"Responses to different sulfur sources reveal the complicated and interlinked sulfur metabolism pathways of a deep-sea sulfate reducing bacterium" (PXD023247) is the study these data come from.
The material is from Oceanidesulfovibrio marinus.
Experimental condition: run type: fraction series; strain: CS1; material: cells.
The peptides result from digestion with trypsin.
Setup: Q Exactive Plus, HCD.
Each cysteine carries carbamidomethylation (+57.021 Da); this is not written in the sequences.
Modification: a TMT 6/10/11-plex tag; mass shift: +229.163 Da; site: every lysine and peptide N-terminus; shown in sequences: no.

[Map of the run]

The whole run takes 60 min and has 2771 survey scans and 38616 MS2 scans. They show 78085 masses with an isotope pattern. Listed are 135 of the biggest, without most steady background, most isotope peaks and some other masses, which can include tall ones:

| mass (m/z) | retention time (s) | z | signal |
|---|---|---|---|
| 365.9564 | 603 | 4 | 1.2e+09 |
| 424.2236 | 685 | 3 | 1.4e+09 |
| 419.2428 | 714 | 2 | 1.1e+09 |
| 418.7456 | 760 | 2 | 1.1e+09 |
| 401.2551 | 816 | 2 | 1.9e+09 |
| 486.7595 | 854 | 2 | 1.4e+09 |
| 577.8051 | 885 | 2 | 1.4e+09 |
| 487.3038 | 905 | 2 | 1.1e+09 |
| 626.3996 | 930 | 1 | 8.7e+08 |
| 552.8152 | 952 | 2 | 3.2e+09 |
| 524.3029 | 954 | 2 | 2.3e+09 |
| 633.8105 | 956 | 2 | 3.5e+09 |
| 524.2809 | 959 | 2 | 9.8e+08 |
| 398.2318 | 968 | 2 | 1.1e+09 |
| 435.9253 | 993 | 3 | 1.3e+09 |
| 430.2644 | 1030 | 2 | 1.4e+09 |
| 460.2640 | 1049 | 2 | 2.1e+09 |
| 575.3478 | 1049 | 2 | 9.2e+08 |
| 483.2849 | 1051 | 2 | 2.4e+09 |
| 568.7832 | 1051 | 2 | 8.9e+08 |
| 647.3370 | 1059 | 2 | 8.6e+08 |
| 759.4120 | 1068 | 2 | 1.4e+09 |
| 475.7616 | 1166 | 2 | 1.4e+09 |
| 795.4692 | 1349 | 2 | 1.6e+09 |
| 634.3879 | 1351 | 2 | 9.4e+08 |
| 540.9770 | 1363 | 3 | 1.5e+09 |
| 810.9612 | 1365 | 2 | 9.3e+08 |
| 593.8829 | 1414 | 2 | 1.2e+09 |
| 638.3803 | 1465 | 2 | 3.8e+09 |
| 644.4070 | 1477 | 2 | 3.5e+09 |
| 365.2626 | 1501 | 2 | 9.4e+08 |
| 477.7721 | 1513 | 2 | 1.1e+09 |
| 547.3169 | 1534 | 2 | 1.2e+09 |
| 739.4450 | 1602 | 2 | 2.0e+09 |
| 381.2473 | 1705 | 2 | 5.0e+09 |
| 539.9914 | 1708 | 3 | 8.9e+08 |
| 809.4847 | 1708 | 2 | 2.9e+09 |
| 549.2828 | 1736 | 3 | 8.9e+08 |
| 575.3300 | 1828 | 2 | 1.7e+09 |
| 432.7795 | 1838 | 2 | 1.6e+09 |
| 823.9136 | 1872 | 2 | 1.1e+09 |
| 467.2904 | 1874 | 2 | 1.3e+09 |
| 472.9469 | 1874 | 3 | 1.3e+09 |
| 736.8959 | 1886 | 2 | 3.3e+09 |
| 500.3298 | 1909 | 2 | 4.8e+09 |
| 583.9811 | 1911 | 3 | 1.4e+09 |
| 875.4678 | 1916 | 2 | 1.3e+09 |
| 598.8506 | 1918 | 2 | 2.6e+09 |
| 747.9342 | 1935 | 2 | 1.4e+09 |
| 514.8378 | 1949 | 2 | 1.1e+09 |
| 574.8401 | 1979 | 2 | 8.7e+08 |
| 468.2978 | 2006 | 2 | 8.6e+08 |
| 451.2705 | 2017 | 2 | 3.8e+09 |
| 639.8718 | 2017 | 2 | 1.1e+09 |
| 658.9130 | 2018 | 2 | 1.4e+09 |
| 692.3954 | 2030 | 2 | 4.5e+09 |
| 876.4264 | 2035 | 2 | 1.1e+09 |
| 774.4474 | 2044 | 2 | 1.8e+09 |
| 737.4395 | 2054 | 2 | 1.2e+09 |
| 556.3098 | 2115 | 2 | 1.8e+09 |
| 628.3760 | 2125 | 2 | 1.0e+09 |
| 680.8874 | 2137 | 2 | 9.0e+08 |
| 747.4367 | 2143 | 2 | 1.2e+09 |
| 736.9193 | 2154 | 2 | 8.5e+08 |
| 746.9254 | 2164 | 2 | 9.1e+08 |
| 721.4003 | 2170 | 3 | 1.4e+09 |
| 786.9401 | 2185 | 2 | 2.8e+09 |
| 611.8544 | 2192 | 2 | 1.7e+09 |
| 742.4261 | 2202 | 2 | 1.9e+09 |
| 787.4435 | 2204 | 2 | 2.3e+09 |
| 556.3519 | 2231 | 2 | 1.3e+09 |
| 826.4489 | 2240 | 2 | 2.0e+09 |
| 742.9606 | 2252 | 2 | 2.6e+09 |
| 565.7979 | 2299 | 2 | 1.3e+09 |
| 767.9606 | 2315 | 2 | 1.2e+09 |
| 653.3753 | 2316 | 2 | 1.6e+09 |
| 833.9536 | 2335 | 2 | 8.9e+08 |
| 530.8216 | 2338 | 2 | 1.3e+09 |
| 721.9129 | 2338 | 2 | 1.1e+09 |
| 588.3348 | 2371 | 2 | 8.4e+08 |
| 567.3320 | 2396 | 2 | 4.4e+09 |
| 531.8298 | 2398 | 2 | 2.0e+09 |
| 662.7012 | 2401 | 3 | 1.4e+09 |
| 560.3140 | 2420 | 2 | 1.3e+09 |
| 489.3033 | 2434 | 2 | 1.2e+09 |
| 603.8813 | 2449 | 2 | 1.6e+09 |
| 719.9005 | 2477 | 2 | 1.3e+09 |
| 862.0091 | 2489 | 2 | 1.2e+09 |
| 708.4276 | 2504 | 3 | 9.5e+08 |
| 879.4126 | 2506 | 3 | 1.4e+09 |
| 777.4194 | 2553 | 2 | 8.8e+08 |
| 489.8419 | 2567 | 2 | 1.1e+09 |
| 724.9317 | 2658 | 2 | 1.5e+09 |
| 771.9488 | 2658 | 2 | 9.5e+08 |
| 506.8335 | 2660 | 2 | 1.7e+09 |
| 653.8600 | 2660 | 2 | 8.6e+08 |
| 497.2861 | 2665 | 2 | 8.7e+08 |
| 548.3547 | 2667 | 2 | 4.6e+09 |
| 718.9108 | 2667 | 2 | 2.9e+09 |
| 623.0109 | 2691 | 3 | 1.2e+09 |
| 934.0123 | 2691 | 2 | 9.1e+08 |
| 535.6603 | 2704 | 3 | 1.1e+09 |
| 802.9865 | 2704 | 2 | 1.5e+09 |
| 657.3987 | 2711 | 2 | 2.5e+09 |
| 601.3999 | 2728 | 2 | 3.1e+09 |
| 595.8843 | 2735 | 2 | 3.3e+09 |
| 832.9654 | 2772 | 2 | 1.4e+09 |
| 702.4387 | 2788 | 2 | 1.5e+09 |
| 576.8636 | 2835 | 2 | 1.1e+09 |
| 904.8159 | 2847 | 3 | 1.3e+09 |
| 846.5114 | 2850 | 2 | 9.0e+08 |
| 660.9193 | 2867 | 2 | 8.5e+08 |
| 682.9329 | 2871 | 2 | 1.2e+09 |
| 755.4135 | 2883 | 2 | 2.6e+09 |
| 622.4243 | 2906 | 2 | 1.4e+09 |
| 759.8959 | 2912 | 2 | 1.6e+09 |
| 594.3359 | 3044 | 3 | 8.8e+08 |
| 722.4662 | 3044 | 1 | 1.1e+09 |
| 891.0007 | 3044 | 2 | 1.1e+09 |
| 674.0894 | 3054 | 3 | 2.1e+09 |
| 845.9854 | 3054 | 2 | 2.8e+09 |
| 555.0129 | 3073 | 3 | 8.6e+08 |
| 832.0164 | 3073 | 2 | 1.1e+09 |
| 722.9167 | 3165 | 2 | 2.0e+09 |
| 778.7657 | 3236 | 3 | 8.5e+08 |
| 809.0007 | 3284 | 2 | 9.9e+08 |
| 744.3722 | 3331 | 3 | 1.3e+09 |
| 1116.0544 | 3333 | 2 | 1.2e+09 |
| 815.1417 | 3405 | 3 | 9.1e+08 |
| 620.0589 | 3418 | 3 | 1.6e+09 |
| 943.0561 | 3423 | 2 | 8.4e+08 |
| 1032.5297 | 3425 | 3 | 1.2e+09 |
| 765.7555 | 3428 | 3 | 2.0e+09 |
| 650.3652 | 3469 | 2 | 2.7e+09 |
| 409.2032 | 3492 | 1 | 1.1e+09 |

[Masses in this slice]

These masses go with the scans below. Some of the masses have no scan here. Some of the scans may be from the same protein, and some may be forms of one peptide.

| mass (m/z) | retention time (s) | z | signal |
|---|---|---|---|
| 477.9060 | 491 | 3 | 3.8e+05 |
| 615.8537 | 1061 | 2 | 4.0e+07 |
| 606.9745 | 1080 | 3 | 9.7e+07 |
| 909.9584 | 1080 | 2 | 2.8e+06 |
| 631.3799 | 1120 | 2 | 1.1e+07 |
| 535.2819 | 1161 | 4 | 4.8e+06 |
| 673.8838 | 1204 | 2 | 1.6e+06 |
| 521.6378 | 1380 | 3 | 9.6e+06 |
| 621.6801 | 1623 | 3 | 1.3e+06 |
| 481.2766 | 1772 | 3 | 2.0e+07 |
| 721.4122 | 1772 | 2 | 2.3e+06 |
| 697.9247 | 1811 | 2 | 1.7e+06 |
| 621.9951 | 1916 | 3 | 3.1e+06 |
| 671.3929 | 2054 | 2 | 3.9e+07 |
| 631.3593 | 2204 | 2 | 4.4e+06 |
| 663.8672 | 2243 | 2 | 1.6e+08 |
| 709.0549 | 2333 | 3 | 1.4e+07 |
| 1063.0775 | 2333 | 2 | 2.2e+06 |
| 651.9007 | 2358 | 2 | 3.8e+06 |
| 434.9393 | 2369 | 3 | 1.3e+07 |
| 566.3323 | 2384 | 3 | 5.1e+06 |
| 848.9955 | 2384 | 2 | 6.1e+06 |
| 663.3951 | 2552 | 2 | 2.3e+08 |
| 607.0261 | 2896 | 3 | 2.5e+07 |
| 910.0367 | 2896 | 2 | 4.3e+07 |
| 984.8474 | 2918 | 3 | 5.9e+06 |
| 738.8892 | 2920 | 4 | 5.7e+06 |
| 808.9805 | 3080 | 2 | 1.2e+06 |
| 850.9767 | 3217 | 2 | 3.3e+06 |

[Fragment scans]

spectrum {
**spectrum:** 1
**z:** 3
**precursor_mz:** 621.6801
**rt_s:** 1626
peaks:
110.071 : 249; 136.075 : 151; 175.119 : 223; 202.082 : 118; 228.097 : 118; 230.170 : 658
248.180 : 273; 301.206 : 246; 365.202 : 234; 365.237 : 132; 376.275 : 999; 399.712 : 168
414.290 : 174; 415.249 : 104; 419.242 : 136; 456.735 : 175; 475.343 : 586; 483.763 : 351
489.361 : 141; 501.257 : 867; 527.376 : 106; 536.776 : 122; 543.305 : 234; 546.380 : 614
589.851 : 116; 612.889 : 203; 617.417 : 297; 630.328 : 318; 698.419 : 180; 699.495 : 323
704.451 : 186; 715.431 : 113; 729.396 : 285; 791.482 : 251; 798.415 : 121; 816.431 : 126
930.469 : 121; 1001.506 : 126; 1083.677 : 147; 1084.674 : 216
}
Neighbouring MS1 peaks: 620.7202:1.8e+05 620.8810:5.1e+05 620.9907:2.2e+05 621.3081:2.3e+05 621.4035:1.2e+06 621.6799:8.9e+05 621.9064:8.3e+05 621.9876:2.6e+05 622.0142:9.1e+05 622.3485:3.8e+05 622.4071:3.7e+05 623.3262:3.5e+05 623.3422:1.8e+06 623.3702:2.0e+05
Matched peaks:
ion	m/z
y_1	376.275
y_2	475.343
y_3	546.380
y_4	617.417
y_5	704.451
y_6	791.482
b_4	630.328
b_5	729.396
b_6	816.431
b_7	930.469
b_8	1001.506
b_6-H2O	798.415
tag ion	230.170
Candidate sequences:
1. DVGEVSNAASSAAVK - 99%
Source protein: CoB--CoM heterodisulfide reductase iron-sulfur subunit A family protein (E8L03_01880, A0ABX6NAY8)

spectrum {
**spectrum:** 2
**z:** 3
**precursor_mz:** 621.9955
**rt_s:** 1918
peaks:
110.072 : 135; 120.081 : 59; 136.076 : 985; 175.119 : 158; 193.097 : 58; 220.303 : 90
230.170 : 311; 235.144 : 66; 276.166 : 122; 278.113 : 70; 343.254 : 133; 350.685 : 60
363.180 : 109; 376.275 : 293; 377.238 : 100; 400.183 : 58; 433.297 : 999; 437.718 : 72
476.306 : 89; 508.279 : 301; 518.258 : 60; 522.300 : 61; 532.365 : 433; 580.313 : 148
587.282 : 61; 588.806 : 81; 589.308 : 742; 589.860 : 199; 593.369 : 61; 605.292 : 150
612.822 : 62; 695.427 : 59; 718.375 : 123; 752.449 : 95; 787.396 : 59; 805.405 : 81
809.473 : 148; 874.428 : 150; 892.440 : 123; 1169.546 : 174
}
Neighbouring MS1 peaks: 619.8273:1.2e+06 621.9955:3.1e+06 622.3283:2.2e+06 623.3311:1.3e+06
Matched peaks:
ion	m/z
y_1	376.275
y_2	433.297
y_3	532.365
y_4	695.427
y_5	752.449
y_6	809.473
b_3	518.258
b_4	605.292
b_5	718.375
b_6	805.405
b_7	892.440
b_10	1169.546
b_4-H2O	587.282
b_6-H2O	787.396
b_7-H2O	874.428
internal-YGG	278.113
imm Y	136.076
tag ion	230.170
Candidate sequences:
1. CGASLSSYGGYVGK - 99%
Source protein: CoB--CoM heterodisulfide reductase iron-sulfur subunit A family protein (E8L03_01880, A0ABX6NAY8)

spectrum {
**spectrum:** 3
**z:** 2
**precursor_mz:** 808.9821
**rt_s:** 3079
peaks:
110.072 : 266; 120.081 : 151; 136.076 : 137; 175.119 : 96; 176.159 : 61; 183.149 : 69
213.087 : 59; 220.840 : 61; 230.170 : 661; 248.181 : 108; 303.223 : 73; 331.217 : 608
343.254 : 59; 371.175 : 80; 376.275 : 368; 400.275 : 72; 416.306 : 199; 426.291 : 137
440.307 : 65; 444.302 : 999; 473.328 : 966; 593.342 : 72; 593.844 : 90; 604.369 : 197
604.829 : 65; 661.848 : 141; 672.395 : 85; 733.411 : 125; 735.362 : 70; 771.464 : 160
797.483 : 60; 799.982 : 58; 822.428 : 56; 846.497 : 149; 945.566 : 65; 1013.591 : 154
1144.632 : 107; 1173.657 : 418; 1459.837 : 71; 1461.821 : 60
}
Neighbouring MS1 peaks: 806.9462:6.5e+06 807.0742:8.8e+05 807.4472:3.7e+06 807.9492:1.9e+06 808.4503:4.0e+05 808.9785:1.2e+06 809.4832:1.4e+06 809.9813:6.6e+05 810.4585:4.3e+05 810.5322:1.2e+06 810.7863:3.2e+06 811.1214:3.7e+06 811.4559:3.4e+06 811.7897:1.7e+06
Matched peaks:
ion	m/z
y_1	376.275
y_2	473.328
y_3	604.369
y_4	733.411
y_5	846.497
y_6	945.566
y_8	1173.657
b_1	331.217
b_2	444.302
b_4	672.395
b_5	771.464
b_7	1013.591
b_8	1144.632
b_2-H2O	426.291
a_1	303.223
a_2	416.306
precursor-H2O++	799.982
tag ion	230.170
Candidate sequences:
1. TIPMVIEMPK - 99%
Source protein: Probable endonuclease 4 (nfo, A0ABX6NF91)

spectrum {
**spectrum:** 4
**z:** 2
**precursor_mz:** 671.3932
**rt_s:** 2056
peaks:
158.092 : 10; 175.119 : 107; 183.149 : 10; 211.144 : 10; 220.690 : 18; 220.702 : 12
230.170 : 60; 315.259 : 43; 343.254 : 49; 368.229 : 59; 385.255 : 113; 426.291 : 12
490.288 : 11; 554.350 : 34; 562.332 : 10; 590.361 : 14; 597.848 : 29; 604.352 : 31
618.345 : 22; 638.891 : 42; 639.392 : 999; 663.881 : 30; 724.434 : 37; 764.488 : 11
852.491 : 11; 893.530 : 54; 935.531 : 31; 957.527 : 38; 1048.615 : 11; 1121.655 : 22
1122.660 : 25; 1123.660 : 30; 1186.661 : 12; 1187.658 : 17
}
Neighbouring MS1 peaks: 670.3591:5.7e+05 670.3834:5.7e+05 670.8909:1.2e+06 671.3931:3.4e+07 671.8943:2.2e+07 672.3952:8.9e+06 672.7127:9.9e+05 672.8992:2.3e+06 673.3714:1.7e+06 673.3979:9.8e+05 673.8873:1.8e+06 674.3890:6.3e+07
Matched peaks:
ion	m/z
y_1	175.119
y_3	385.255
y_6	724.434
y_7	852.491
b_1	343.254
b_2	490.288
b_3	618.345
b_6	957.527
y_1-NH3	158.092
y_3-NH3	368.229
y_8-CH4SO	935.531
b_2-CH4SO	426.291
b_3-CH4SO	554.350
b_5-CH4SO	764.488
b_6-CH4SO	893.530
a_1	315.259
precursor-CH4SO++	639.392
tag ion	230.170
Candidate sequences:
1. LM(+15.99)QPLEPLR - 99%
Source protein: CoB--CoM heterodisulfide reductase iron-sulfur subunit A family protein (E8L03_01880, A0ABX6NAY8)

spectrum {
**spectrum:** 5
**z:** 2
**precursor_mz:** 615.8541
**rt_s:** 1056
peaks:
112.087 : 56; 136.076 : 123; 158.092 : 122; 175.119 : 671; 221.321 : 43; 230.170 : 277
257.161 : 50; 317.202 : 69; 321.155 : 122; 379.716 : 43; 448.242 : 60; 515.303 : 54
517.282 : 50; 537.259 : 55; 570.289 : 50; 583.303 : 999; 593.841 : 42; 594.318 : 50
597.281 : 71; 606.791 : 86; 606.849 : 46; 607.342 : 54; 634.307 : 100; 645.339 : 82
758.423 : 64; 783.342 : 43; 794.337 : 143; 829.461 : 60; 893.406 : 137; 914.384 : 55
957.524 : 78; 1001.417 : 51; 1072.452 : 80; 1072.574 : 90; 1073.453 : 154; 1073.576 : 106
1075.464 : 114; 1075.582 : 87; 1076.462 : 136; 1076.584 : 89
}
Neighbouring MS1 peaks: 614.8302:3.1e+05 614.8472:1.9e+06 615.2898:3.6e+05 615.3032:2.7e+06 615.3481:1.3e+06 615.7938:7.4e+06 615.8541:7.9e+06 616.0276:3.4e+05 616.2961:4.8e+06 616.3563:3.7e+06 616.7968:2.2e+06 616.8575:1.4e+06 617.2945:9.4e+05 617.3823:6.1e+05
Matched peaks:
ion	m/z
y_1	175.119
b_3	517.282
b_4	645.339
b_5	758.423
b_6	829.461
b_7	957.524
y_1-NH3	158.092
y_2-NH3	257.161
precursor-H2O++	606.849
precursor-NH3++	607.342
imm R-NH3	112.087
tag ion	230.170
Candidate sequences:
1. GTEQLAQVR - 99%
Source protein: Transcription-repair-coupling factor (mfd, A0ABX6NC67)
Looks chimeric with: SMGECVYR (2+), giving b_2 448.242, y_4 597.281, b_4 634.307, y_6 783.342, b_5 794.337, b_6 893.406, y_7 914.384

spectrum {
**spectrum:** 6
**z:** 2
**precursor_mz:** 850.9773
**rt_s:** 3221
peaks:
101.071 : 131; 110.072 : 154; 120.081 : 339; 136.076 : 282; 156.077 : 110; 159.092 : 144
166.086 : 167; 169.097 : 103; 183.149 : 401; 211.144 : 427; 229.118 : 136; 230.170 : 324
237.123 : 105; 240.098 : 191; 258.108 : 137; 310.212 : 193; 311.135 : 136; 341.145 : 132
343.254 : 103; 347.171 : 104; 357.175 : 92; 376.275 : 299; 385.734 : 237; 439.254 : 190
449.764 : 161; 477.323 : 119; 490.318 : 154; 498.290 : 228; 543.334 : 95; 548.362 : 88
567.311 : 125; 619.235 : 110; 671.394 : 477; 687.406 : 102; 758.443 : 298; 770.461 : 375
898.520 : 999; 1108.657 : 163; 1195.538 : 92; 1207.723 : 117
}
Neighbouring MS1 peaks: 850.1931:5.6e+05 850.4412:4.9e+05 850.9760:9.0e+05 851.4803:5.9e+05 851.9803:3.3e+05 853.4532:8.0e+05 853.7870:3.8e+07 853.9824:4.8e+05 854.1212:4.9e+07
Matched peaks:
ion	m/z
y_1	166.086
y_2	237.123
b_1	343.254
b_3	543.334
b_4	671.394
b_5	770.461
b_6	898.520
b_8	1108.657
b_9	1207.723
y_3-H2O	347.171
internal-PLV	310.212
internal-EQV	357.175
internal-PLVE	439.254
internal-PLVEQ	567.311
imm Q	101.071
imm F	120.081
tag ion	230.170
Candidate sequences:
1. LAEQVQPLVEQAF - 99%
Source protein: Adenylate cyclase class-I N-terminal domain-containing protein (E8L03_13445, A0ABX6NIJ5)

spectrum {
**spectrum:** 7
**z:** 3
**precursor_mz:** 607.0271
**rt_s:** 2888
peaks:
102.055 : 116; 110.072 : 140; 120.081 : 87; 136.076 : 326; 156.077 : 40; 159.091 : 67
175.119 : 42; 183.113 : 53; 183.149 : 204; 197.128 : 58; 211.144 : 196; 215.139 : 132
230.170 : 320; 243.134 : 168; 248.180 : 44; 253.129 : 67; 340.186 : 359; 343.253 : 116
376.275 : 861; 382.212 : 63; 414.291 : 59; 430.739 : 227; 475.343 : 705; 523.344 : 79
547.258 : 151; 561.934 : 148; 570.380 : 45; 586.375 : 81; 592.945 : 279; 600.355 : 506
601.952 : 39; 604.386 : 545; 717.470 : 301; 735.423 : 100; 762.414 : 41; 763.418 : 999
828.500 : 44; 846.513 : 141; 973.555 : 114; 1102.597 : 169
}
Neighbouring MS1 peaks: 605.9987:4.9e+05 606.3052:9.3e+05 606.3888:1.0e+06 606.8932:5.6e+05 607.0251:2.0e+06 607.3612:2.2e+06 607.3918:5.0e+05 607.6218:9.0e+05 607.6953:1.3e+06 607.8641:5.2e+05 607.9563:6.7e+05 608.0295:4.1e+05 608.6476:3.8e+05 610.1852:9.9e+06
Matched peaks:
ion	m/z
y_1	376.275
y_2	475.343
y_3	604.386
y_4	717.470
y_5	846.513
b_1	343.253
b_2	414.291
b_4	600.355
b_5	763.418
b_7	973.555
b_8	1102.597
y_3-H2O	586.375
y_5-H2O	828.500
a_5	735.423
internal-PL-CO	183.149
internal-PL	211.144
internal-LE-CO	215.139
internal-LE	243.134
internal-PLE	340.186
imm E	102.055
imm Y	136.076
tag ion	230.170
Candidate sequences:
1. IAGEYPLEIEVK - 99%
Source protein: CoB--CoM heterodisulfide reductase iron-sulfur subunit A family protein (E8L03_01880, A0ABX6NAY8)

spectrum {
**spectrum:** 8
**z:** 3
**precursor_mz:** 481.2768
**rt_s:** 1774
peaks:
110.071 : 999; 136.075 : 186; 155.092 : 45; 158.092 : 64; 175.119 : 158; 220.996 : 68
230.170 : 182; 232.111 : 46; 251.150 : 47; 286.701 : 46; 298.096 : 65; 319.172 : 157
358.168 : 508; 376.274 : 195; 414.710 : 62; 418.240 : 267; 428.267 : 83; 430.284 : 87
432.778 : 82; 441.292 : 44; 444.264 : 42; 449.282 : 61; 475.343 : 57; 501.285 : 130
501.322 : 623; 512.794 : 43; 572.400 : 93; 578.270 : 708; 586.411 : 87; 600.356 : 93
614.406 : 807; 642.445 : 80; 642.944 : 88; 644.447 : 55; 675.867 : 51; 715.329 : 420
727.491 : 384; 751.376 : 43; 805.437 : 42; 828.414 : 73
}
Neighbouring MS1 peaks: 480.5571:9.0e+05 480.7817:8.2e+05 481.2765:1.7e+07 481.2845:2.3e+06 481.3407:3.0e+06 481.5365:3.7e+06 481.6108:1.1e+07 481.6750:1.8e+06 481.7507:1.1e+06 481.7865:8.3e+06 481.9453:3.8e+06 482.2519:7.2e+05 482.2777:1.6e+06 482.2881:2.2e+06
Matched peaks:
ion	m/z
y_1	175.119
y_3	319.172
y_4	418.240
y_5	578.270
y_6	715.329
y_6++	358.168
y_7	828.414
y_7++	414.710
b_2	430.284
b_3	501.322
b_4	614.406
b_5	727.491
b_6++	432.778
b_7++	512.794
y_1-NH3	158.092
a_4	586.411
internal-IH	251.150
internal-HC	298.096
imm H	110.071
tag ion	230.170
Candidate sequences:
1. SLAIIHCVGSR - 99%
Source protein: CoB--CoM heterodisulfide reductase iron-sulfur subunit A family protein (E8L03_01880, A0ABX6NAY8)

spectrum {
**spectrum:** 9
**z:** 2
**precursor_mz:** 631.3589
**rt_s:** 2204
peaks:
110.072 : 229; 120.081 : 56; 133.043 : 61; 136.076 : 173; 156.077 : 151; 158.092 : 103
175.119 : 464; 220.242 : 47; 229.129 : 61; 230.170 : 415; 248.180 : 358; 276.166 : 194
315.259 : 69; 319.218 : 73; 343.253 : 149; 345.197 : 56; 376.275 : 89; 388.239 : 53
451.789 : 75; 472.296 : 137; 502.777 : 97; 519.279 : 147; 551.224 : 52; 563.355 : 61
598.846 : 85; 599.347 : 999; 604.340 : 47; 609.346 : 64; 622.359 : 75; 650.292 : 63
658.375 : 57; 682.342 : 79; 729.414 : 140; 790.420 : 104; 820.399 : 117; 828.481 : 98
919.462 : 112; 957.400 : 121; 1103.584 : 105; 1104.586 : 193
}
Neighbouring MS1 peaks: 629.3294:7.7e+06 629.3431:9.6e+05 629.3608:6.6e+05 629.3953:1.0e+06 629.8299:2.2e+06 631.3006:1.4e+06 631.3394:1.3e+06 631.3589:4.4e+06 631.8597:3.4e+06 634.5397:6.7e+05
Matched peaks:
ion	m/z
y_1	175.119
y_6	604.340
y_7	790.420
y_8	919.462
b_1	343.253
b_2	472.296
b_3	658.375
b_4	729.414
b_5	828.481
y_1-NH3	158.092
y_2-NH3	229.129
a_1	315.259
precursor-H2O++	622.359
tag ion	230.170
Candidate sequences:
1. LEWAVSTAR - 99%
Source protein: Adenylate cyclase class-I N-terminal domain-containing protein (E8L03_13445, A0ABX6NIJ5)
Looks chimeric with: GTMYCDIGLVCDTR (3+), giving y_2 276.166, b_2 388.239, b_3 519.279, y_4 551.224, y_5 650.292, b_4 682.342, y_7 820.399, b_6 957.400

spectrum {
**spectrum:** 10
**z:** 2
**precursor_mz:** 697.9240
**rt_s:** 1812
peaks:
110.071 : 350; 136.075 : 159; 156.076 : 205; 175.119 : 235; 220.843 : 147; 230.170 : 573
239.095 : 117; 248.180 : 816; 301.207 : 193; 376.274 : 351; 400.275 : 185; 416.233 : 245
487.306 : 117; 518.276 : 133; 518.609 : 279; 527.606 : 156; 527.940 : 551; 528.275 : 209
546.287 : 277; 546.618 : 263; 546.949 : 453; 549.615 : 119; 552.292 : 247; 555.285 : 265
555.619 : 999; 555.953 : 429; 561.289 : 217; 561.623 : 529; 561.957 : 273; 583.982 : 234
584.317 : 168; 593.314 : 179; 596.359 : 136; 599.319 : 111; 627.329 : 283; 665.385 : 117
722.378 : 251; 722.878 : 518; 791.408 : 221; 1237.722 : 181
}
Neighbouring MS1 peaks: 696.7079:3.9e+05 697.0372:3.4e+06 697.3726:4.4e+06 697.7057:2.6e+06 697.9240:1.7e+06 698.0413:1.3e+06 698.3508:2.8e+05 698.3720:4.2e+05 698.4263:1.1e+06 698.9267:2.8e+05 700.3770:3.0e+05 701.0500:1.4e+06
Matched peaks:
ion	m/z
y_1	376.274
y_3	596.359
b_1	301.207
b_2	400.275
b_3	487.306
imm Y	136.075
tag ion	230.170
Candidate sequences:
1. AVSLAQGYK - 55%
2. anything else - 45%
Source protein: Universal stress protein (DQK91_10400, A0A6P1ZH92), if the peptide is right

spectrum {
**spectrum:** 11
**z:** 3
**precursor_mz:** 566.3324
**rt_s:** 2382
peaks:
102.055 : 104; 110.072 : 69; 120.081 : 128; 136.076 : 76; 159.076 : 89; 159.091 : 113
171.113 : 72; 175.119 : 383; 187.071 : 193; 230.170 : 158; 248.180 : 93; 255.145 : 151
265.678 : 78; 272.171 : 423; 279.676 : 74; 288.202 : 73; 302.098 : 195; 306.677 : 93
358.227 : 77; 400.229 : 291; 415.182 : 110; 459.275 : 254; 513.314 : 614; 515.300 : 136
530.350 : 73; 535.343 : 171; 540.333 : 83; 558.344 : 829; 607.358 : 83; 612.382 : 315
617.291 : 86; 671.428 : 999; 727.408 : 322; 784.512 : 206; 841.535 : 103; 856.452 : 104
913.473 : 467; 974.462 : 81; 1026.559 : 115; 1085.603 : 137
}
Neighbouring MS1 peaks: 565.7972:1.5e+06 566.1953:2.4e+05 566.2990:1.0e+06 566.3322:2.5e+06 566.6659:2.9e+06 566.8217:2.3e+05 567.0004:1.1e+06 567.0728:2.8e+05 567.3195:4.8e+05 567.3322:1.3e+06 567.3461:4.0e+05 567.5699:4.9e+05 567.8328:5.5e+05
Matched peaks:
ion	m/z
y_1	175.119
y_2	272.171
y_3	400.229
y_4	513.314
y_5	612.382
y_6	727.408
y_7	856.452
y_8	913.473
y_9	1026.559
b_1	358.227
b_2	459.275
b_3	558.344
b_4	671.428
b_5	784.512
b_6	841.535
b_8	1085.603
y_2-NH3	255.145
b_3-H2O	540.333
a_3	530.350
internal-GE-CO	159.076
internal-LG	171.113
internal-GE	187.071
internal-GED	302.098
internal-LGED	415.182
imm E	102.055
tag ion	230.170
Candidate sequences:
1. QTVILGEDVIQPR - 99%
Source protein: Transcription-repair-coupling factor (mfd, A0ABX6NC67)

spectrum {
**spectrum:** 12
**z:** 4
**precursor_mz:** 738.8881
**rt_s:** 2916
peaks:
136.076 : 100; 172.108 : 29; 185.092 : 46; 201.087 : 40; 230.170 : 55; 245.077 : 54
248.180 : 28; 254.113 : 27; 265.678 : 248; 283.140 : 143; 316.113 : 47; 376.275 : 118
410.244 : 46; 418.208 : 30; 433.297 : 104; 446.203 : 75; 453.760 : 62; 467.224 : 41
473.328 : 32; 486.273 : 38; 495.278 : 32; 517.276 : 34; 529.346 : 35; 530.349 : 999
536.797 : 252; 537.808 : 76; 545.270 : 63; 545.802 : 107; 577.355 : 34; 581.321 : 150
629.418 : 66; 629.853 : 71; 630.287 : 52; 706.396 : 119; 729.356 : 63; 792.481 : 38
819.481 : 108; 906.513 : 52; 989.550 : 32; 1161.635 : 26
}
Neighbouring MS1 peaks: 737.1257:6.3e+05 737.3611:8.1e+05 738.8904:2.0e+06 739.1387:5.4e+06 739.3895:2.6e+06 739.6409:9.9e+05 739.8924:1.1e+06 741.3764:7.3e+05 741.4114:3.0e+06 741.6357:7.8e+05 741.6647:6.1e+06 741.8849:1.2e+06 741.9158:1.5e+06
Matched peaks:
ion	m/z
y_1	376.275
y_2	433.297
y_3	530.349
y_3++	265.678
y_4	629.418
y_5	792.481
y_8++	537.808
y_9	1161.635
y_9++	581.321
y_10++	629.853
b_3	577.355
b_4	706.396
b_5	819.481
b_6	906.513
b_7-H2O	989.550
internal-PS	185.092
internal-AE	201.087
internal-ED	245.077
internal-PGQ	283.140
internal-AED	316.113
internal-PGQY	446.203
internal-PSPGQ	467.224
internal-PGQYV	545.270
internal-PSPGQY	630.287
imm Y	136.076
tag ion	230.170
Candidate sequences:
1. FSIELSTTAAEDEAPSPGQYVPGK - 99%
Source protein: CoB--CoM heterodisulfide reductase iron-sulfur subunit A family protein (E8L03_01880, A0ABX6NAY8)

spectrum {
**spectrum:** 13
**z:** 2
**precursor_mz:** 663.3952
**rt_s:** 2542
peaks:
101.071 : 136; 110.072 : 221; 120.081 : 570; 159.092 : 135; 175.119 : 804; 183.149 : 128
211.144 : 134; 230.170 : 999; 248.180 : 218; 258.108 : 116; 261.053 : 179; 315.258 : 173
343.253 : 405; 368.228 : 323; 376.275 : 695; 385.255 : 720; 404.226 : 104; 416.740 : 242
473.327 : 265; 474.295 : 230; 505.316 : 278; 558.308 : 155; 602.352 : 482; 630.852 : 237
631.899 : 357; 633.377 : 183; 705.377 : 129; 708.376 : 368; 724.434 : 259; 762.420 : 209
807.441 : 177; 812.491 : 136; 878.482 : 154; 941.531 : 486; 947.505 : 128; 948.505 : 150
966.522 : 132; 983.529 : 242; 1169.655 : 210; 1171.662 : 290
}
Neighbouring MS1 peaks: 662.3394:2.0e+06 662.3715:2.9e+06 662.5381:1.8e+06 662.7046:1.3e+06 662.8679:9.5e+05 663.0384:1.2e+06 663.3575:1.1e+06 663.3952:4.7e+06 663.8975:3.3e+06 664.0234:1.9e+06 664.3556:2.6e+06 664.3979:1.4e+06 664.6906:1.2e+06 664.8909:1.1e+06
Compared with scan 4, the neutral mass is about 16.00 Da lighter. The peaks in common include scan 4's b_1, y_1, y_3 and y_6. Shifted by that mass: scan 4's b_2 to 474.295, b_3 to 602.352, b_6 to 941.531.
Matched peaks:
ion	m/z
y_1	175.119
y_3	385.255
y_6	724.434
y_8	983.529
b_1	343.253
b_2	474.295
b_3	602.352
b_5	812.491
b_6	941.531
y_3-NH3	368.228
a_1	315.258
imm Q	101.071
tag ion	230.170
Candidate sequences:
1. LMQPLEPLR - 99%
Source protein: CoB--CoM heterodisulfide reductase iron-sulfur subunit A family protein (E8L03_01880, A0ABX6NAY8)

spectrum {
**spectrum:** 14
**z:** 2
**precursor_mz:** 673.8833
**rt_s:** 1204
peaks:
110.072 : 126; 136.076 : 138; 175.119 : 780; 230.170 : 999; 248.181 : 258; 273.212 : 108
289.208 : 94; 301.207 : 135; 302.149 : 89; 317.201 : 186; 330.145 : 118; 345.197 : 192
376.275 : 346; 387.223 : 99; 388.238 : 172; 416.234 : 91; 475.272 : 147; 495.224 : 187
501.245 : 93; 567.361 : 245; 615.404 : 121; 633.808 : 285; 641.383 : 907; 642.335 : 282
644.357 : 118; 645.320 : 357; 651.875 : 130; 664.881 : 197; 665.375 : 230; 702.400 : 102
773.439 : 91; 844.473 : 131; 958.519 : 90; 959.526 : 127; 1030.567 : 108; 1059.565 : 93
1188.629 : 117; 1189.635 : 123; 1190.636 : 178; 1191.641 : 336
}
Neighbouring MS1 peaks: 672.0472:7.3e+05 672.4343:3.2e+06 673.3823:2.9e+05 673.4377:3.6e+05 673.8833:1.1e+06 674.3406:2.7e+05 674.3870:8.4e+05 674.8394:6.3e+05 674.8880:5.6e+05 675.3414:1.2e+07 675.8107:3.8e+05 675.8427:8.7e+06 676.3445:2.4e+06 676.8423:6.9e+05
Matched peaks:
ion	m/z
y_1	175.119
y_9	959.526
y_10	1030.567
b_1	317.201
b_2	388.238
b_3	475.272
b_5	702.400
b_6	773.439
b_7	844.473
b_8	958.519
b_9	1059.565
a_1	289.208
precursor-H2O++	664.881
precursor-NH3++	665.375
tag ion	230.170
Candidate sequences:
1. SASINAANTIR - 99%
Source protein: CoB--CoM heterodisulfide reductase iron-sulfur subunit A family protein (E8L03_01880, A0ABX6NAY8)

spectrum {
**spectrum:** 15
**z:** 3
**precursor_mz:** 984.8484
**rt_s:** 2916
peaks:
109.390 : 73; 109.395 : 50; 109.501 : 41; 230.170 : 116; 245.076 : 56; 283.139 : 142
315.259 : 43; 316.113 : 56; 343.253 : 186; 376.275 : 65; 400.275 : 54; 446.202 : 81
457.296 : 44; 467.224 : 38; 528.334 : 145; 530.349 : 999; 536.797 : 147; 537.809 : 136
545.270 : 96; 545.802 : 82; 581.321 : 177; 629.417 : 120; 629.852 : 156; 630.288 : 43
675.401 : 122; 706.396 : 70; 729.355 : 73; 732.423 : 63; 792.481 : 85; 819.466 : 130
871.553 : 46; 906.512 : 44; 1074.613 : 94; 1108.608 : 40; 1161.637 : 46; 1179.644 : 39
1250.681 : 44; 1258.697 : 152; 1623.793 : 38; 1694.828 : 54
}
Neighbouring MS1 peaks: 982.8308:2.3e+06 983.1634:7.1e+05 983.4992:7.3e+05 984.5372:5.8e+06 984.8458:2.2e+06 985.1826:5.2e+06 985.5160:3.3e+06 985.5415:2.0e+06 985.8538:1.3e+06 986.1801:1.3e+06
Same neutral mass as scan 12, at another charge and at about the same time. Recurring here: that scan's y_1, y_3, y_4, y_5, y_8++, y_9, y_9++ and y_10++.
Matched peaks:
ion	m/z
y_1	376.275
y_3	530.349
y_4	629.417
y_5	792.481
y_8	1074.613
y_8++	537.809
y_9	1161.637
y_9++	581.321
y_10	1258.697
y_10++	629.852
b_4	706.396
b_6	906.512
b_8	1108.608
b_9	1179.644
b_10	1250.681
b_13	1623.793
b_14	1694.828
internal-ED	245.076
internal-PGQ	283.139
internal-AED	316.113
internal-PGQY	446.202
internal-PSPGQ	467.224
internal-PGQYV	545.270
internal-PSPGQY	630.288
tag ion	230.170
Candidate sequences:
1. FSIELSTTAAEDEAPSPGQYVPGK - 99%
Source protein: CoB--CoM heterodisulfide reductase iron-sulfur subunit A family protein (E8L03_01880, A0ABX6NAY8)

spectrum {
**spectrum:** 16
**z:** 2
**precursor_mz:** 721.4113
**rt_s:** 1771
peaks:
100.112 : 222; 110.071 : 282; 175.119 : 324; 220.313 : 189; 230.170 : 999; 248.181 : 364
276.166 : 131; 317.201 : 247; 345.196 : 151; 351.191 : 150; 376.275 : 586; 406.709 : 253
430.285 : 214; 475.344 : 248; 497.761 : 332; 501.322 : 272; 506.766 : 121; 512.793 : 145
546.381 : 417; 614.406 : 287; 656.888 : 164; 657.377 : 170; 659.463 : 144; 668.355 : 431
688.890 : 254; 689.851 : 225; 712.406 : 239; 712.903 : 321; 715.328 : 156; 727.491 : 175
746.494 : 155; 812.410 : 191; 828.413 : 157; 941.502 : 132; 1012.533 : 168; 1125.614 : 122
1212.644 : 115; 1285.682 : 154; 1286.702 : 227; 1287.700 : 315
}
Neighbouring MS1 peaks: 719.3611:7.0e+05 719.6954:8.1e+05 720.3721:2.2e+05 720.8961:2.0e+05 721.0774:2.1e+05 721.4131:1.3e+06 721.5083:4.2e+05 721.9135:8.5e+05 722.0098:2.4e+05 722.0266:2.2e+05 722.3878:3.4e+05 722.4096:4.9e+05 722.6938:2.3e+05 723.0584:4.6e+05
Same neutral mass as scan 8, at another charge and at about the same time. Shared peaks include that scan's b_2, b_3, b_4, b_5, b_7++, y_1, y_6 and y_7.
Matched peaks:
ion	m/z
y_1	175.119
y_6	715.328
y_7	828.413
y_8	941.502
y_9	1012.533
y_9++	506.766
y_10	1125.614
b_1	317.201
b_2	430.285
b_3	501.322
b_4	614.406
b_5	727.491
b_7++	512.793
y_9-H2O++	497.761
precursor-H2O++	712.406
precursor-NH3++	712.903
imm H	110.071
tag ion	230.170
Candidate sequences:
1. SLAIIHCVGSR - 99%
Source protein: CoB--CoM heterodisulfide reductase iron-sulfur subunit A family protein (E8L03_01880, A0ABX6NAY8)

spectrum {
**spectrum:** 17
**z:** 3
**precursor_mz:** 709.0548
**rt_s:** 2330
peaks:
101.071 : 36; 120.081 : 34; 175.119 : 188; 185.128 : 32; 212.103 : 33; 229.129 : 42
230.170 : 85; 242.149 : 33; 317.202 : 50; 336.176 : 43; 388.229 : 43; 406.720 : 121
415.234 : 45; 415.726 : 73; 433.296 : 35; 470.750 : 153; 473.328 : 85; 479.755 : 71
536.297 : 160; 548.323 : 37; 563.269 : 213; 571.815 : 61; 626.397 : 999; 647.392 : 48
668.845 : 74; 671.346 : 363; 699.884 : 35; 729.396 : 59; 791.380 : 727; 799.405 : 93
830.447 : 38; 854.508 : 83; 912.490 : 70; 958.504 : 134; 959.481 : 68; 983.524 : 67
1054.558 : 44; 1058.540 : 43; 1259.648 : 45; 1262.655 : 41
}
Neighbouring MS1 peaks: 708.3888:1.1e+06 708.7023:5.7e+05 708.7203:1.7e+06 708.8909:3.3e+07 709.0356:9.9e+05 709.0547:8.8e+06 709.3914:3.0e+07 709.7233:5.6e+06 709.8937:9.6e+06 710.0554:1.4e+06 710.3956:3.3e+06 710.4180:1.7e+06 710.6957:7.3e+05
Matched peaks:
ion	m/z
y_1	175.119
y_4	388.229
y_7	671.346
y_7++	336.176
y_8	799.405
y_9	912.490
y_10	983.524
y_11	1054.558
b_5	729.396
b_6	830.447
b_7	958.504
y_2-NH3	229.129
imm Q	101.071
tag ion	230.170
Candidate sequences:
1. LEEAGTQLAALQPGEAAAR - 99%
Source protein: Transcription-repair-coupling factor (mfd, A0ABX6NC67)
Looks chimeric with: SMDLDPAVIAR (2+), giving b_3 563.269, y_6 626.397, b_5 791.380, y_8 854.508, b_8 1058.540

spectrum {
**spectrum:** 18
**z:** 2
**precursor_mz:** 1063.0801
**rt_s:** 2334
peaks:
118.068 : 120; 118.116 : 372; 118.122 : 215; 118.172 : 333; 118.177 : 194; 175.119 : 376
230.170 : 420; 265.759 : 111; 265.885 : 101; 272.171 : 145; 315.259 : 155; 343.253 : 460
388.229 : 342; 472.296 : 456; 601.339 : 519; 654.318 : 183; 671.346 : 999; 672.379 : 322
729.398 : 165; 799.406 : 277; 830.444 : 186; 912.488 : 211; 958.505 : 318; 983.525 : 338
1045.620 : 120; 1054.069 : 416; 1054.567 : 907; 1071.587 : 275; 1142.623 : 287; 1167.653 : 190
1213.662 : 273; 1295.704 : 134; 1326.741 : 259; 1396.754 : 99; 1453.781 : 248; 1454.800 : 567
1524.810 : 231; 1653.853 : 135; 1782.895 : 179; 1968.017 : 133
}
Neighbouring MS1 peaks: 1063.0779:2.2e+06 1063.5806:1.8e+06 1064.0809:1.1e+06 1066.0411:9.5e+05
Same neutral mass as scan 17, in a different charge state and at about the same time. Recurring here: scan 17's b_7, y_1, y_4, y_7, y_8, y_9, y_10 and y_11.
Matched peaks:
ion	m/z
y_1	175.119
y_4	388.229
y_7	671.346
y_8	799.406
y_9	912.488
y_10	983.525
y_11	1054.567
y_12	1167.653
y_13	1295.704
y_14	1396.754
y_15	1453.781
y_16	1524.810
y_17	1653.853
y_18	1782.895
b_1	343.253
b_2	472.296
b_3	601.339
b_4	672.379
b_5	729.398
b_6	830.444
b_7	958.505
b_8	1071.587
b_9	1142.623
b_10	1213.662
b_11	1326.741
b_12	1454.800
y_7-NH3	654.318
a_1	315.259
precursor-H2O++	1054.069
tag ion	230.170
Candidate sequences:
1. LEEAGTQLAALQPGEAAAR - 99%
Source protein: Transcription-repair-coupling factor (mfd, A0ABX6NC67)

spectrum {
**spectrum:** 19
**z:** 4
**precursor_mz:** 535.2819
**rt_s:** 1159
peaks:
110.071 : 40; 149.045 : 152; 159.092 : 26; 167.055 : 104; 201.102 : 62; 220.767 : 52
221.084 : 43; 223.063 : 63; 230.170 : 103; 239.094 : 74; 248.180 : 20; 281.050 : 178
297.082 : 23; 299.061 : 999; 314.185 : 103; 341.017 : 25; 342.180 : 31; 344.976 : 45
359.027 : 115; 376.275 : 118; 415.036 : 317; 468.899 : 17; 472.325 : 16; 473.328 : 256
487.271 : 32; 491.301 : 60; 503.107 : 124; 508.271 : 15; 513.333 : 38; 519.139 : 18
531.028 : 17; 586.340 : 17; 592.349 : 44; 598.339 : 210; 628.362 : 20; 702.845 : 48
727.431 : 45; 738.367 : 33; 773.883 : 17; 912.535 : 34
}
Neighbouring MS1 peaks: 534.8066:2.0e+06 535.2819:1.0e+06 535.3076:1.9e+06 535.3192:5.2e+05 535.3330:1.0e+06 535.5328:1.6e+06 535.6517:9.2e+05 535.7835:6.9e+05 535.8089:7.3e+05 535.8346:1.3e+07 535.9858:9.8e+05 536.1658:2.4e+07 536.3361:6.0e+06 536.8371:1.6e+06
Matched peaks:
ion	m/z
y_1	376.275
y_2	491.301
y_3	592.349
b_2	487.271
b_3	586.340
b_10++	702.845
b_10+++	468.899
b_11++	738.367
b_12++	773.883
precursor-NH3++++	531.028
imm H	110.071
imm W	159.092
tag ion	230.170
Candidate sequences:
1. EQVSWVHHGDAATDK - 90%
Source protein: CoB--CoM heterodisulfide reductase iron-sulfur subunit A family protein (E8L03_01880, A0ABX6NAY8)

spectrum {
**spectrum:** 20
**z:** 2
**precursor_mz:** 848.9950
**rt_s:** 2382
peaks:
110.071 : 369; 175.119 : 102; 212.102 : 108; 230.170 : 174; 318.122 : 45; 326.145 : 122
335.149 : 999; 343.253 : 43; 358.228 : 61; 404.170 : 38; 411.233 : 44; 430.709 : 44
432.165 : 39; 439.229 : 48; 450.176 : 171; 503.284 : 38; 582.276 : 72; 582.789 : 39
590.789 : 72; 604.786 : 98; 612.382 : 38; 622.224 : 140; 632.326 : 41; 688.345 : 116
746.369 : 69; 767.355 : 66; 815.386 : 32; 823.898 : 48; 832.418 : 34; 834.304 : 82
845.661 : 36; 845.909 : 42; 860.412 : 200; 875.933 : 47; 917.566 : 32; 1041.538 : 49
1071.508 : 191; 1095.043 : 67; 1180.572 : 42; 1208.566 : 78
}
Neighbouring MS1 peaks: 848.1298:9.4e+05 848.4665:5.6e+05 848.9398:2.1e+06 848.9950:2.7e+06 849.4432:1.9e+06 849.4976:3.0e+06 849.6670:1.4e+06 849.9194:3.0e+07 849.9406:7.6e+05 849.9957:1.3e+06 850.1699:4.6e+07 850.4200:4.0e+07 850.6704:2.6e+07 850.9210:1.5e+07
The same neutral mass as scan 11, in a different charge state and at about the same time. The peaks in common include that scan's b_1, y_1 and y_5.
Matched peaks:
ion	m/z
y_1	175.119
y_5	612.382
b_1	358.228
tag ion	230.170
Candidate sequences:
1. QTVILGEDVIQPR - 70%
2. LIPERLNYFFR - 10%
3. anything else - 20%
The evidence is split between these peptides.
Source protein: Transcription-repair-coupling factor (mfd, A0ABX6NC67), if the peptide is right

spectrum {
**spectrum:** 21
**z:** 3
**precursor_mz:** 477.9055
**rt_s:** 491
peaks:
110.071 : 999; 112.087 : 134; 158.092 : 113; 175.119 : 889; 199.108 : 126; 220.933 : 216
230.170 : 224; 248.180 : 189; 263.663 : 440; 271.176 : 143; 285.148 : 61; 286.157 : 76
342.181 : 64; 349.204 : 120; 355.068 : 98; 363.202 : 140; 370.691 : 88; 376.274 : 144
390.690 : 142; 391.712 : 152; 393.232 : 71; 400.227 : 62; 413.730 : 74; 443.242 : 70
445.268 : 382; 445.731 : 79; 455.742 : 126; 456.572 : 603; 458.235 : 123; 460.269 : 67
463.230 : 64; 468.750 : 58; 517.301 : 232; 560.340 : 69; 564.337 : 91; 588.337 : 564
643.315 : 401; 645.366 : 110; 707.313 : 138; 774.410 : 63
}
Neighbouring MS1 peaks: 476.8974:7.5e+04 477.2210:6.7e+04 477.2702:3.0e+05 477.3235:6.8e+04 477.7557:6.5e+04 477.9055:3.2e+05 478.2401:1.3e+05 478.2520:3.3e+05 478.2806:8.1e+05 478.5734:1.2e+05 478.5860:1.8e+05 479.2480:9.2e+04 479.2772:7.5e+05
Matched peaks:
ion	m/z
y_1	175.119
y_6	707.313
b_3	517.301
b_4	588.337
b_5++	363.202
b_6++	391.712
b_7++	455.742
y_1-NH3	158.092
y_4-CH4SO	458.235
y_6-CH4SO	643.315
a_4	560.340
precursor-CH4SO+++	456.572
imm H	110.071
imm R-NH3	112.087
tag ion	230.170
Candidate sequences:
1. VGMAHGQM(+15.99)AER - 98%
Source protein: Transcription-repair-coupling factor (mfd, A0ABX6NC67)

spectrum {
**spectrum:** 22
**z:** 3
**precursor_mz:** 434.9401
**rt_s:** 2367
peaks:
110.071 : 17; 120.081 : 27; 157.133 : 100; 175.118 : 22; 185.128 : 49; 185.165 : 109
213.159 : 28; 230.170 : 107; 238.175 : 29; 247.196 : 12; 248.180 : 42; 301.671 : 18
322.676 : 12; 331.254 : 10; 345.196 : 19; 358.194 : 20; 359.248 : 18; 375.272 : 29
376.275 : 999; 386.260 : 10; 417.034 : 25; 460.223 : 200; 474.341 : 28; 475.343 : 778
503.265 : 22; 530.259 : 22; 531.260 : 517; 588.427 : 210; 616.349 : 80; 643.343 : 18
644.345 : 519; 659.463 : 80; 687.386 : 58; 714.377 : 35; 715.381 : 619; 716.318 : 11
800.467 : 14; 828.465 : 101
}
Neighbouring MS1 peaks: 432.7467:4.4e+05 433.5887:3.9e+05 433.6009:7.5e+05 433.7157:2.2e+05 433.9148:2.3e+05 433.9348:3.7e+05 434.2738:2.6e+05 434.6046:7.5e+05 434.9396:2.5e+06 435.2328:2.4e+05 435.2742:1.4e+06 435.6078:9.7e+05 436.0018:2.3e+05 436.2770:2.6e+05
Matched peaks:
ion	m/z
y_1	376.275
y_2	475.343
y_2++	238.175
y_3	588.427
y_4	659.463
b_1	345.196
b_2	460.223
b_3	531.260
b_4	644.345
b_5	715.381
b_6	828.465
y_1-NH3	359.248
a_3	503.265
a_4	616.349
a_5	687.386
a_6	800.467
internal-AL-CO	157.133
internal-AL	185.128
internal-LV-CO	185.165
internal-LV	213.159
tag ion	230.170
Candidate sequences:
1. DDALALVK - 99%
Source protein: HD family phosphohydrolase (DQK91_11505, A0A6P1ZG91)

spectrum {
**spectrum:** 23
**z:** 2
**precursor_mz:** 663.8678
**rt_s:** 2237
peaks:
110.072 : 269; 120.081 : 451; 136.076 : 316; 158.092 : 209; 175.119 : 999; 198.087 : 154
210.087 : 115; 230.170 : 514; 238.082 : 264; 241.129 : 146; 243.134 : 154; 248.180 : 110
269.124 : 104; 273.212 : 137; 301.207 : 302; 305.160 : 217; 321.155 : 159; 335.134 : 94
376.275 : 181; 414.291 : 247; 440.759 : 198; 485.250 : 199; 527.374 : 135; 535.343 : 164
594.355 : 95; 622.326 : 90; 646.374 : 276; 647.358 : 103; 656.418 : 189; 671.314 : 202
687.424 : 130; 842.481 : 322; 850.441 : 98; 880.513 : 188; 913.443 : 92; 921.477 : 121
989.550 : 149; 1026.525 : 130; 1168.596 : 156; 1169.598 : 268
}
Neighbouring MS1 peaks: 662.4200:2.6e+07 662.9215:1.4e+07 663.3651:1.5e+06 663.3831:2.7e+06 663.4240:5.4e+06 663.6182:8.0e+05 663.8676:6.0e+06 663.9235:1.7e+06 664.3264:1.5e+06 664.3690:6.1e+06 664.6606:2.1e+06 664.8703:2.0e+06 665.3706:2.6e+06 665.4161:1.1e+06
Matched peaks:
ion	m/z
y_1	175.119
y_3	485.250
y_5	671.314
y_7	913.443
y_8	1026.525
b_1	301.207
b_2	414.291
b_3	527.374
b_4	656.418
b_6	842.481
b_7	989.550
y_1-NH3	158.092
y_2-NH3	321.155
a_1	273.212
internal-IE	243.134
imm F	120.081
imm Y	136.076
tag ion	230.170
Candidate sequences:
1. ALIEGEFYR - 99%
Source protein: Protein phosphatase CheZ (DQK91_07090, A0A6P1ZK76)

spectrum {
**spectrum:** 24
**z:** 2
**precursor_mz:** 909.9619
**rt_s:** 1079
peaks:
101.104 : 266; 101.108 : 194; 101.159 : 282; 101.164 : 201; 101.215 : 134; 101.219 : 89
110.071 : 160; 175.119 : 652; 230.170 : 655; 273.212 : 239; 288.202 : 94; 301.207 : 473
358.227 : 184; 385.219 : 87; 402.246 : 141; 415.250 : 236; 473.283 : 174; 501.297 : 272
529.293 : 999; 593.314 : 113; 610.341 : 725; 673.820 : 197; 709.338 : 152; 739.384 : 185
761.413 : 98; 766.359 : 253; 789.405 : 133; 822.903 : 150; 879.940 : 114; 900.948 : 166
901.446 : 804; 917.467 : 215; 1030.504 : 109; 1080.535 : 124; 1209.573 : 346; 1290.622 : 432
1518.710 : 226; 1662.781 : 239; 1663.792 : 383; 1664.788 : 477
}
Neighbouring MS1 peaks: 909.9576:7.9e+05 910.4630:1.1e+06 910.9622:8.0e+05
Matched peaks:
ion	m/z
y_1	175.119
y_2	288.202
y_3	402.246
y_4	473.283
y_5	610.341
y_6	739.384
y_8	1030.504
y_10	1290.622
y_13	1518.710
b_1	301.207
b_2	358.227
b_3	415.250
b_4	529.293
b_6	789.405
b_7	917.467
b_8	1080.535
b_9	1209.573
b_10++	673.820
b_11++	709.338
b_12++	766.359
b_13++	822.903
y_3-NH3	385.219
y_5-NH3	593.314
a_1	273.212
a_4	501.297
a_6	761.413
precursor-H2O++	900.948
precursor-NH3++	901.446
imm H	110.071
tag ion	230.170
Candidate sequences:
1. AGGNPYQYEHANIR - 99%
Source protein: CoB--CoM heterodisulfide reductase iron-sulfur subunit A family protein (E8L03_01880, A0ABX6NAY8)

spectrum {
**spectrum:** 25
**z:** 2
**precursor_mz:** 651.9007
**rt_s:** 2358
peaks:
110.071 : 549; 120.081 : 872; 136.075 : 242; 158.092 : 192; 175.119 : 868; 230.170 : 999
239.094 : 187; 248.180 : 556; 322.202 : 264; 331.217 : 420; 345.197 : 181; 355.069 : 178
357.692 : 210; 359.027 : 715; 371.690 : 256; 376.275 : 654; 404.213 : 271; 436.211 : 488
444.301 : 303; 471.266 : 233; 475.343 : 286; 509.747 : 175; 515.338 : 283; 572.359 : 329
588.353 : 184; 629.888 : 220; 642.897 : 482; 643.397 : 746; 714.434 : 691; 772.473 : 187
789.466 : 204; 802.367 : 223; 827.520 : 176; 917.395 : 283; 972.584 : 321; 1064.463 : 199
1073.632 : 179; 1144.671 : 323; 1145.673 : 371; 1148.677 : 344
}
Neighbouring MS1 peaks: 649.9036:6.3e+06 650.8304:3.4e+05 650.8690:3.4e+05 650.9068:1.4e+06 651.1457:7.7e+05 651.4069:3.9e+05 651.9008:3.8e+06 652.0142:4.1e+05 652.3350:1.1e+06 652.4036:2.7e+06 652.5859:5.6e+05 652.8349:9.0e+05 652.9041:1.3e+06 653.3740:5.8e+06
Matched peaks:
ion	m/z
y_1	175.119
b_1	331.217
b_2	444.301
b_3	572.359
b_5	772.473
b_7	972.584
y_1-NH3	158.092
precursor-H2O++	642.897
tag ion	230.170
precursor-H2O++ 13C	643.397
Candidate sequences:
1. TLQLSLSGVR - 99%
Source protein: Transcription-repair-coupling factor (mfd, A0ABX6NC67)

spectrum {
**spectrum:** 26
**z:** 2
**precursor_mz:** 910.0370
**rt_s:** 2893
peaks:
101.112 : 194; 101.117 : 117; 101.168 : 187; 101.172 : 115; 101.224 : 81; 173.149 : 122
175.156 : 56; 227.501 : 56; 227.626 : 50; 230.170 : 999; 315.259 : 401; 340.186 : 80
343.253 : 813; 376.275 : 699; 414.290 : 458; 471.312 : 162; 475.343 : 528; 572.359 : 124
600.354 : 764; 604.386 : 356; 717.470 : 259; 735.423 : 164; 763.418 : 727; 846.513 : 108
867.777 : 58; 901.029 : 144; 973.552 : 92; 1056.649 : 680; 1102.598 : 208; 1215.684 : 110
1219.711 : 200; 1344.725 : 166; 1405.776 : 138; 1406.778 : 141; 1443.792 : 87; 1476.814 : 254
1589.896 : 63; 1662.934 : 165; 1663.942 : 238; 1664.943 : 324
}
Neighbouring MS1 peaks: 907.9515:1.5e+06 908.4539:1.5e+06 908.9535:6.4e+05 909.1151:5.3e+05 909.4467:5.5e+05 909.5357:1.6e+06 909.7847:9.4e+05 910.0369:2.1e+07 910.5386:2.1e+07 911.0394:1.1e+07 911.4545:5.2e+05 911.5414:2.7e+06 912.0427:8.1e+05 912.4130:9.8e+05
The same neutral mass as scan 7, at another charge and at about the same time. Recurring here: that scan's b_5, b_7, b_8, y_1, y_2, y_3, y_4 and y_5.
Matched peaks:
ion	m/z
y_1	376.275
y_2	475.343
y_3	604.386
y_4	717.470
y_5	846.513
y_7	1056.649
y_8	1219.711
y_10	1405.776
y_11	1476.814
b_1	343.253
b_2	414.290
b_3	471.312
b_4	600.354
b_5	763.418
b_7	973.552
b_8	1102.598
b_9	1215.684
b_10	1344.725
b_11	1443.792
a_1	315.259
a_4	572.359
a_5	735.423
precursor-H2O++	901.029
internal-PLE	340.186
tag ion	230.170
y_10 13C	1406.778
Candidate sequences:
1. IAGEYPLEIEVK - 99%
Source protein: CoB--CoM heterodisulfide reductase iron-sulfur subunit A family protein (E8L03_01880, A0ABX6NAY8)

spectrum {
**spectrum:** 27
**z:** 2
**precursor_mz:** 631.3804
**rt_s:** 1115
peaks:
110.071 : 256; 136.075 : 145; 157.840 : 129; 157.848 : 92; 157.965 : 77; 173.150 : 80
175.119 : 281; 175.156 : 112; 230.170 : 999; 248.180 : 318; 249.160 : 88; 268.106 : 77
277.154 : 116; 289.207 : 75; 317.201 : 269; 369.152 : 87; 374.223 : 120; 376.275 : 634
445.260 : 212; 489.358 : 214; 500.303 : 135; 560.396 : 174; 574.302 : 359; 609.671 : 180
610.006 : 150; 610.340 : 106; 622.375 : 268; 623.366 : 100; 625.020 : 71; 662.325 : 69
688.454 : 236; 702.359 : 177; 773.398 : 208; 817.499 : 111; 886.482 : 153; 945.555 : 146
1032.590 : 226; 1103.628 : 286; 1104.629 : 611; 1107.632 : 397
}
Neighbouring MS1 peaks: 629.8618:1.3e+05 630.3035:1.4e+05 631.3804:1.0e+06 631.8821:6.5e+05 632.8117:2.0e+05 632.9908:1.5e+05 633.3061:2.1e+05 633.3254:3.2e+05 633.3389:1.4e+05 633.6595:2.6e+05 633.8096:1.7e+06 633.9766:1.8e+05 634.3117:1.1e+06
Matched peaks:
ion	m/z
y_1	376.275
y_2	489.358
y_3	560.396
y_4	688.454
y_5	817.499
y_7	945.555
b_1	317.201
b_2	374.223
b_3	445.260
b_4	574.302
b_5	702.359
b_6	773.398
b_7	886.482
a_1	289.207
precursor-H2O++	622.375
tag ion	230.170
Candidate sequences:
1. SGAEQALK - 99%
Source protein: Universal stress protein (DQK91_10400, A0A6P1ZH92)

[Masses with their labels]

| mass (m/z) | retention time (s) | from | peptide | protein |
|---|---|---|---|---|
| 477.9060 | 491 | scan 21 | VGMAHGQM(+15.99)AER | mfd |
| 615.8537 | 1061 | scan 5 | GTEQLAQVR | mfd |
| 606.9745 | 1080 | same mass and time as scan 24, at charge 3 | AGGNPYQYEHANIR | CoB--CoM heterodisulfide reductase iron-sulfur subunit A family protein (A0ABX6NAY8) |
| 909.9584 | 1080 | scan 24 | AGGNPYQYEHANIR | CoB--CoM heterodisulfide reductase iron-sulfur subunit A family protein (A0ABX6NAY8) |
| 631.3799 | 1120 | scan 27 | SGAEQALK | Universal stress protein (A0A6P1ZH92) |
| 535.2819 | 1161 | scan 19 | EQVSWVHHGDAATDK | CoB--CoM heterodisulfide reductase iron-sulfur subunit A family protein (A0ABX6NAY8) |
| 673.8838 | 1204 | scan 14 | SASINAANTIR | CoB--CoM heterodisulfide reductase iron-sulfur subunit A family protein (A0ABX6NAY8) |
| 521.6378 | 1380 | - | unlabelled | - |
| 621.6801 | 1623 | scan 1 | DVGEVSNAASSAAVK | CoB--CoM heterodisulfide reductase iron-sulfur subunit A family protein (A0ABX6NAY8) |
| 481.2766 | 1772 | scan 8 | SLAIIHCVGSR | CoB--CoM heterodisulfide reductase iron-sulfur subunit A family protein (A0ABX6NAY8) |
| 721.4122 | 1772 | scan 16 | SLAIIHCVGSR | CoB--CoM heterodisulfide reductase iron-sulfur subunit A family protein (A0ABX6NAY8) |
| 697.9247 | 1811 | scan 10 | AVSLAQGYK (uncertain) | Universal stress protein (A0A6P1ZH92), if the peptide is right |
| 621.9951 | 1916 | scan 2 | CGASLSSYGGYVGK | CoB--CoM heterodisulfide reductase iron-sulfur subunit A family protein (A0ABX6NAY8) |
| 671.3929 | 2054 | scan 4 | LM(+15.99)QPLEPLR | CoB--CoM heterodisulfide reductase iron-sulfur subunit A family protein (A0ABX6NAY8) |
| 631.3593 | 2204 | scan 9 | LEWAVSTAR | Adenylate cyclase class-I N-terminal domain-containing protein (A0ABX6NIJ5) |
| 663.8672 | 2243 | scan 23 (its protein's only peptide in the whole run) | ALIEGEFYR | Protein phosphatase CheZ (A0A6P1ZK76) (rests on one peptide) |
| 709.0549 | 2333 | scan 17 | LEEAGTQLAALQPGEAAAR | mfd |
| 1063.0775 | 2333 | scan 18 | LEEAGTQLAALQPGEAAAR | mfd |
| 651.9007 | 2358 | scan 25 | TLQLSLSGVR | mfd |
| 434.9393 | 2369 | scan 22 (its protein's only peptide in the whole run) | DDALALVK | HD family phosphohydrolase (A0A6P1ZG91) (rests on one peptide) |
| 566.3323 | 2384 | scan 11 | QTVILGEDVIQPR | mfd |
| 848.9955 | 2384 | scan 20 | QTVILGEDVIQPR (uncertain) | mfd, if the peptide is right |
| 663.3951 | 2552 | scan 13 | LMQPLEPLR | CoB--CoM heterodisulfide reductase iron-sulfur subunit A family protein (A0ABX6NAY8) |
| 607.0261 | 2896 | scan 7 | IAGEYPLEIEVK | CoB--CoM heterodisulfide reductase iron-sulfur subunit A family protein (A0ABX6NAY8) |
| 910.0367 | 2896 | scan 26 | IAGEYPLEIEVK | CoB--CoM heterodisulfide reductase iron-sulfur subunit A family protein (A0ABX6NAY8) |
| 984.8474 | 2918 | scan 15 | FSIELSTTAAEDEAPSPGQYVPGK | CoB--CoM heterodisulfide reductase iron-sulfur subunit A family protein (A0ABX6NAY8) |
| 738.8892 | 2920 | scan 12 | FSIELSTTAAEDEAPSPGQYVPGK | CoB--CoM heterodisulfide reductase iron-sulfur subunit A family protein (A0ABX6NAY8) |
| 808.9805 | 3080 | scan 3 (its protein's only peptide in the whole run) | TIPMVIEMPK | nfo (rests on one peptide) |
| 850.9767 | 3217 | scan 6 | LAEQVQPLVEQAF | Adenylate cyclase class-I N-terminal domain-containing protein (A0ABX6NIJ5) |

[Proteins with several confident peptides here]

- Scans 1, 2, 4, 7, 8, 12, 13, 14, 15, 16, 19, 24 and 26: 9 peptides of CoB--CoM heterodisulfide reductase iron-sulfur subunit A family protein (E8L03_01880, A0ABX6NAY8). These scans cover residues 110-138, 152-160, 237-274, 346-356, 380-390, 440-451 and 523-537 of its 655 residues.
- Scans 5, 11, 17, 18, 21 and 25: 5 peptides of Transcription-repair-coupling factor (mfd, A0ABX6NC67). These scans cover residues 47-55, 475-487, 793-802, 869-879 and 1160-1178 of its 1180 residues. Scan 20 may belong here too.
- Scans 6 and 9: 2 peptides of Adenylate cyclase class-I N-terminal domain-containing protein (E8L03_13445, A0ABX6NIJ5). These scans cover residues 26-38 and 137-145 of its 1300 residues.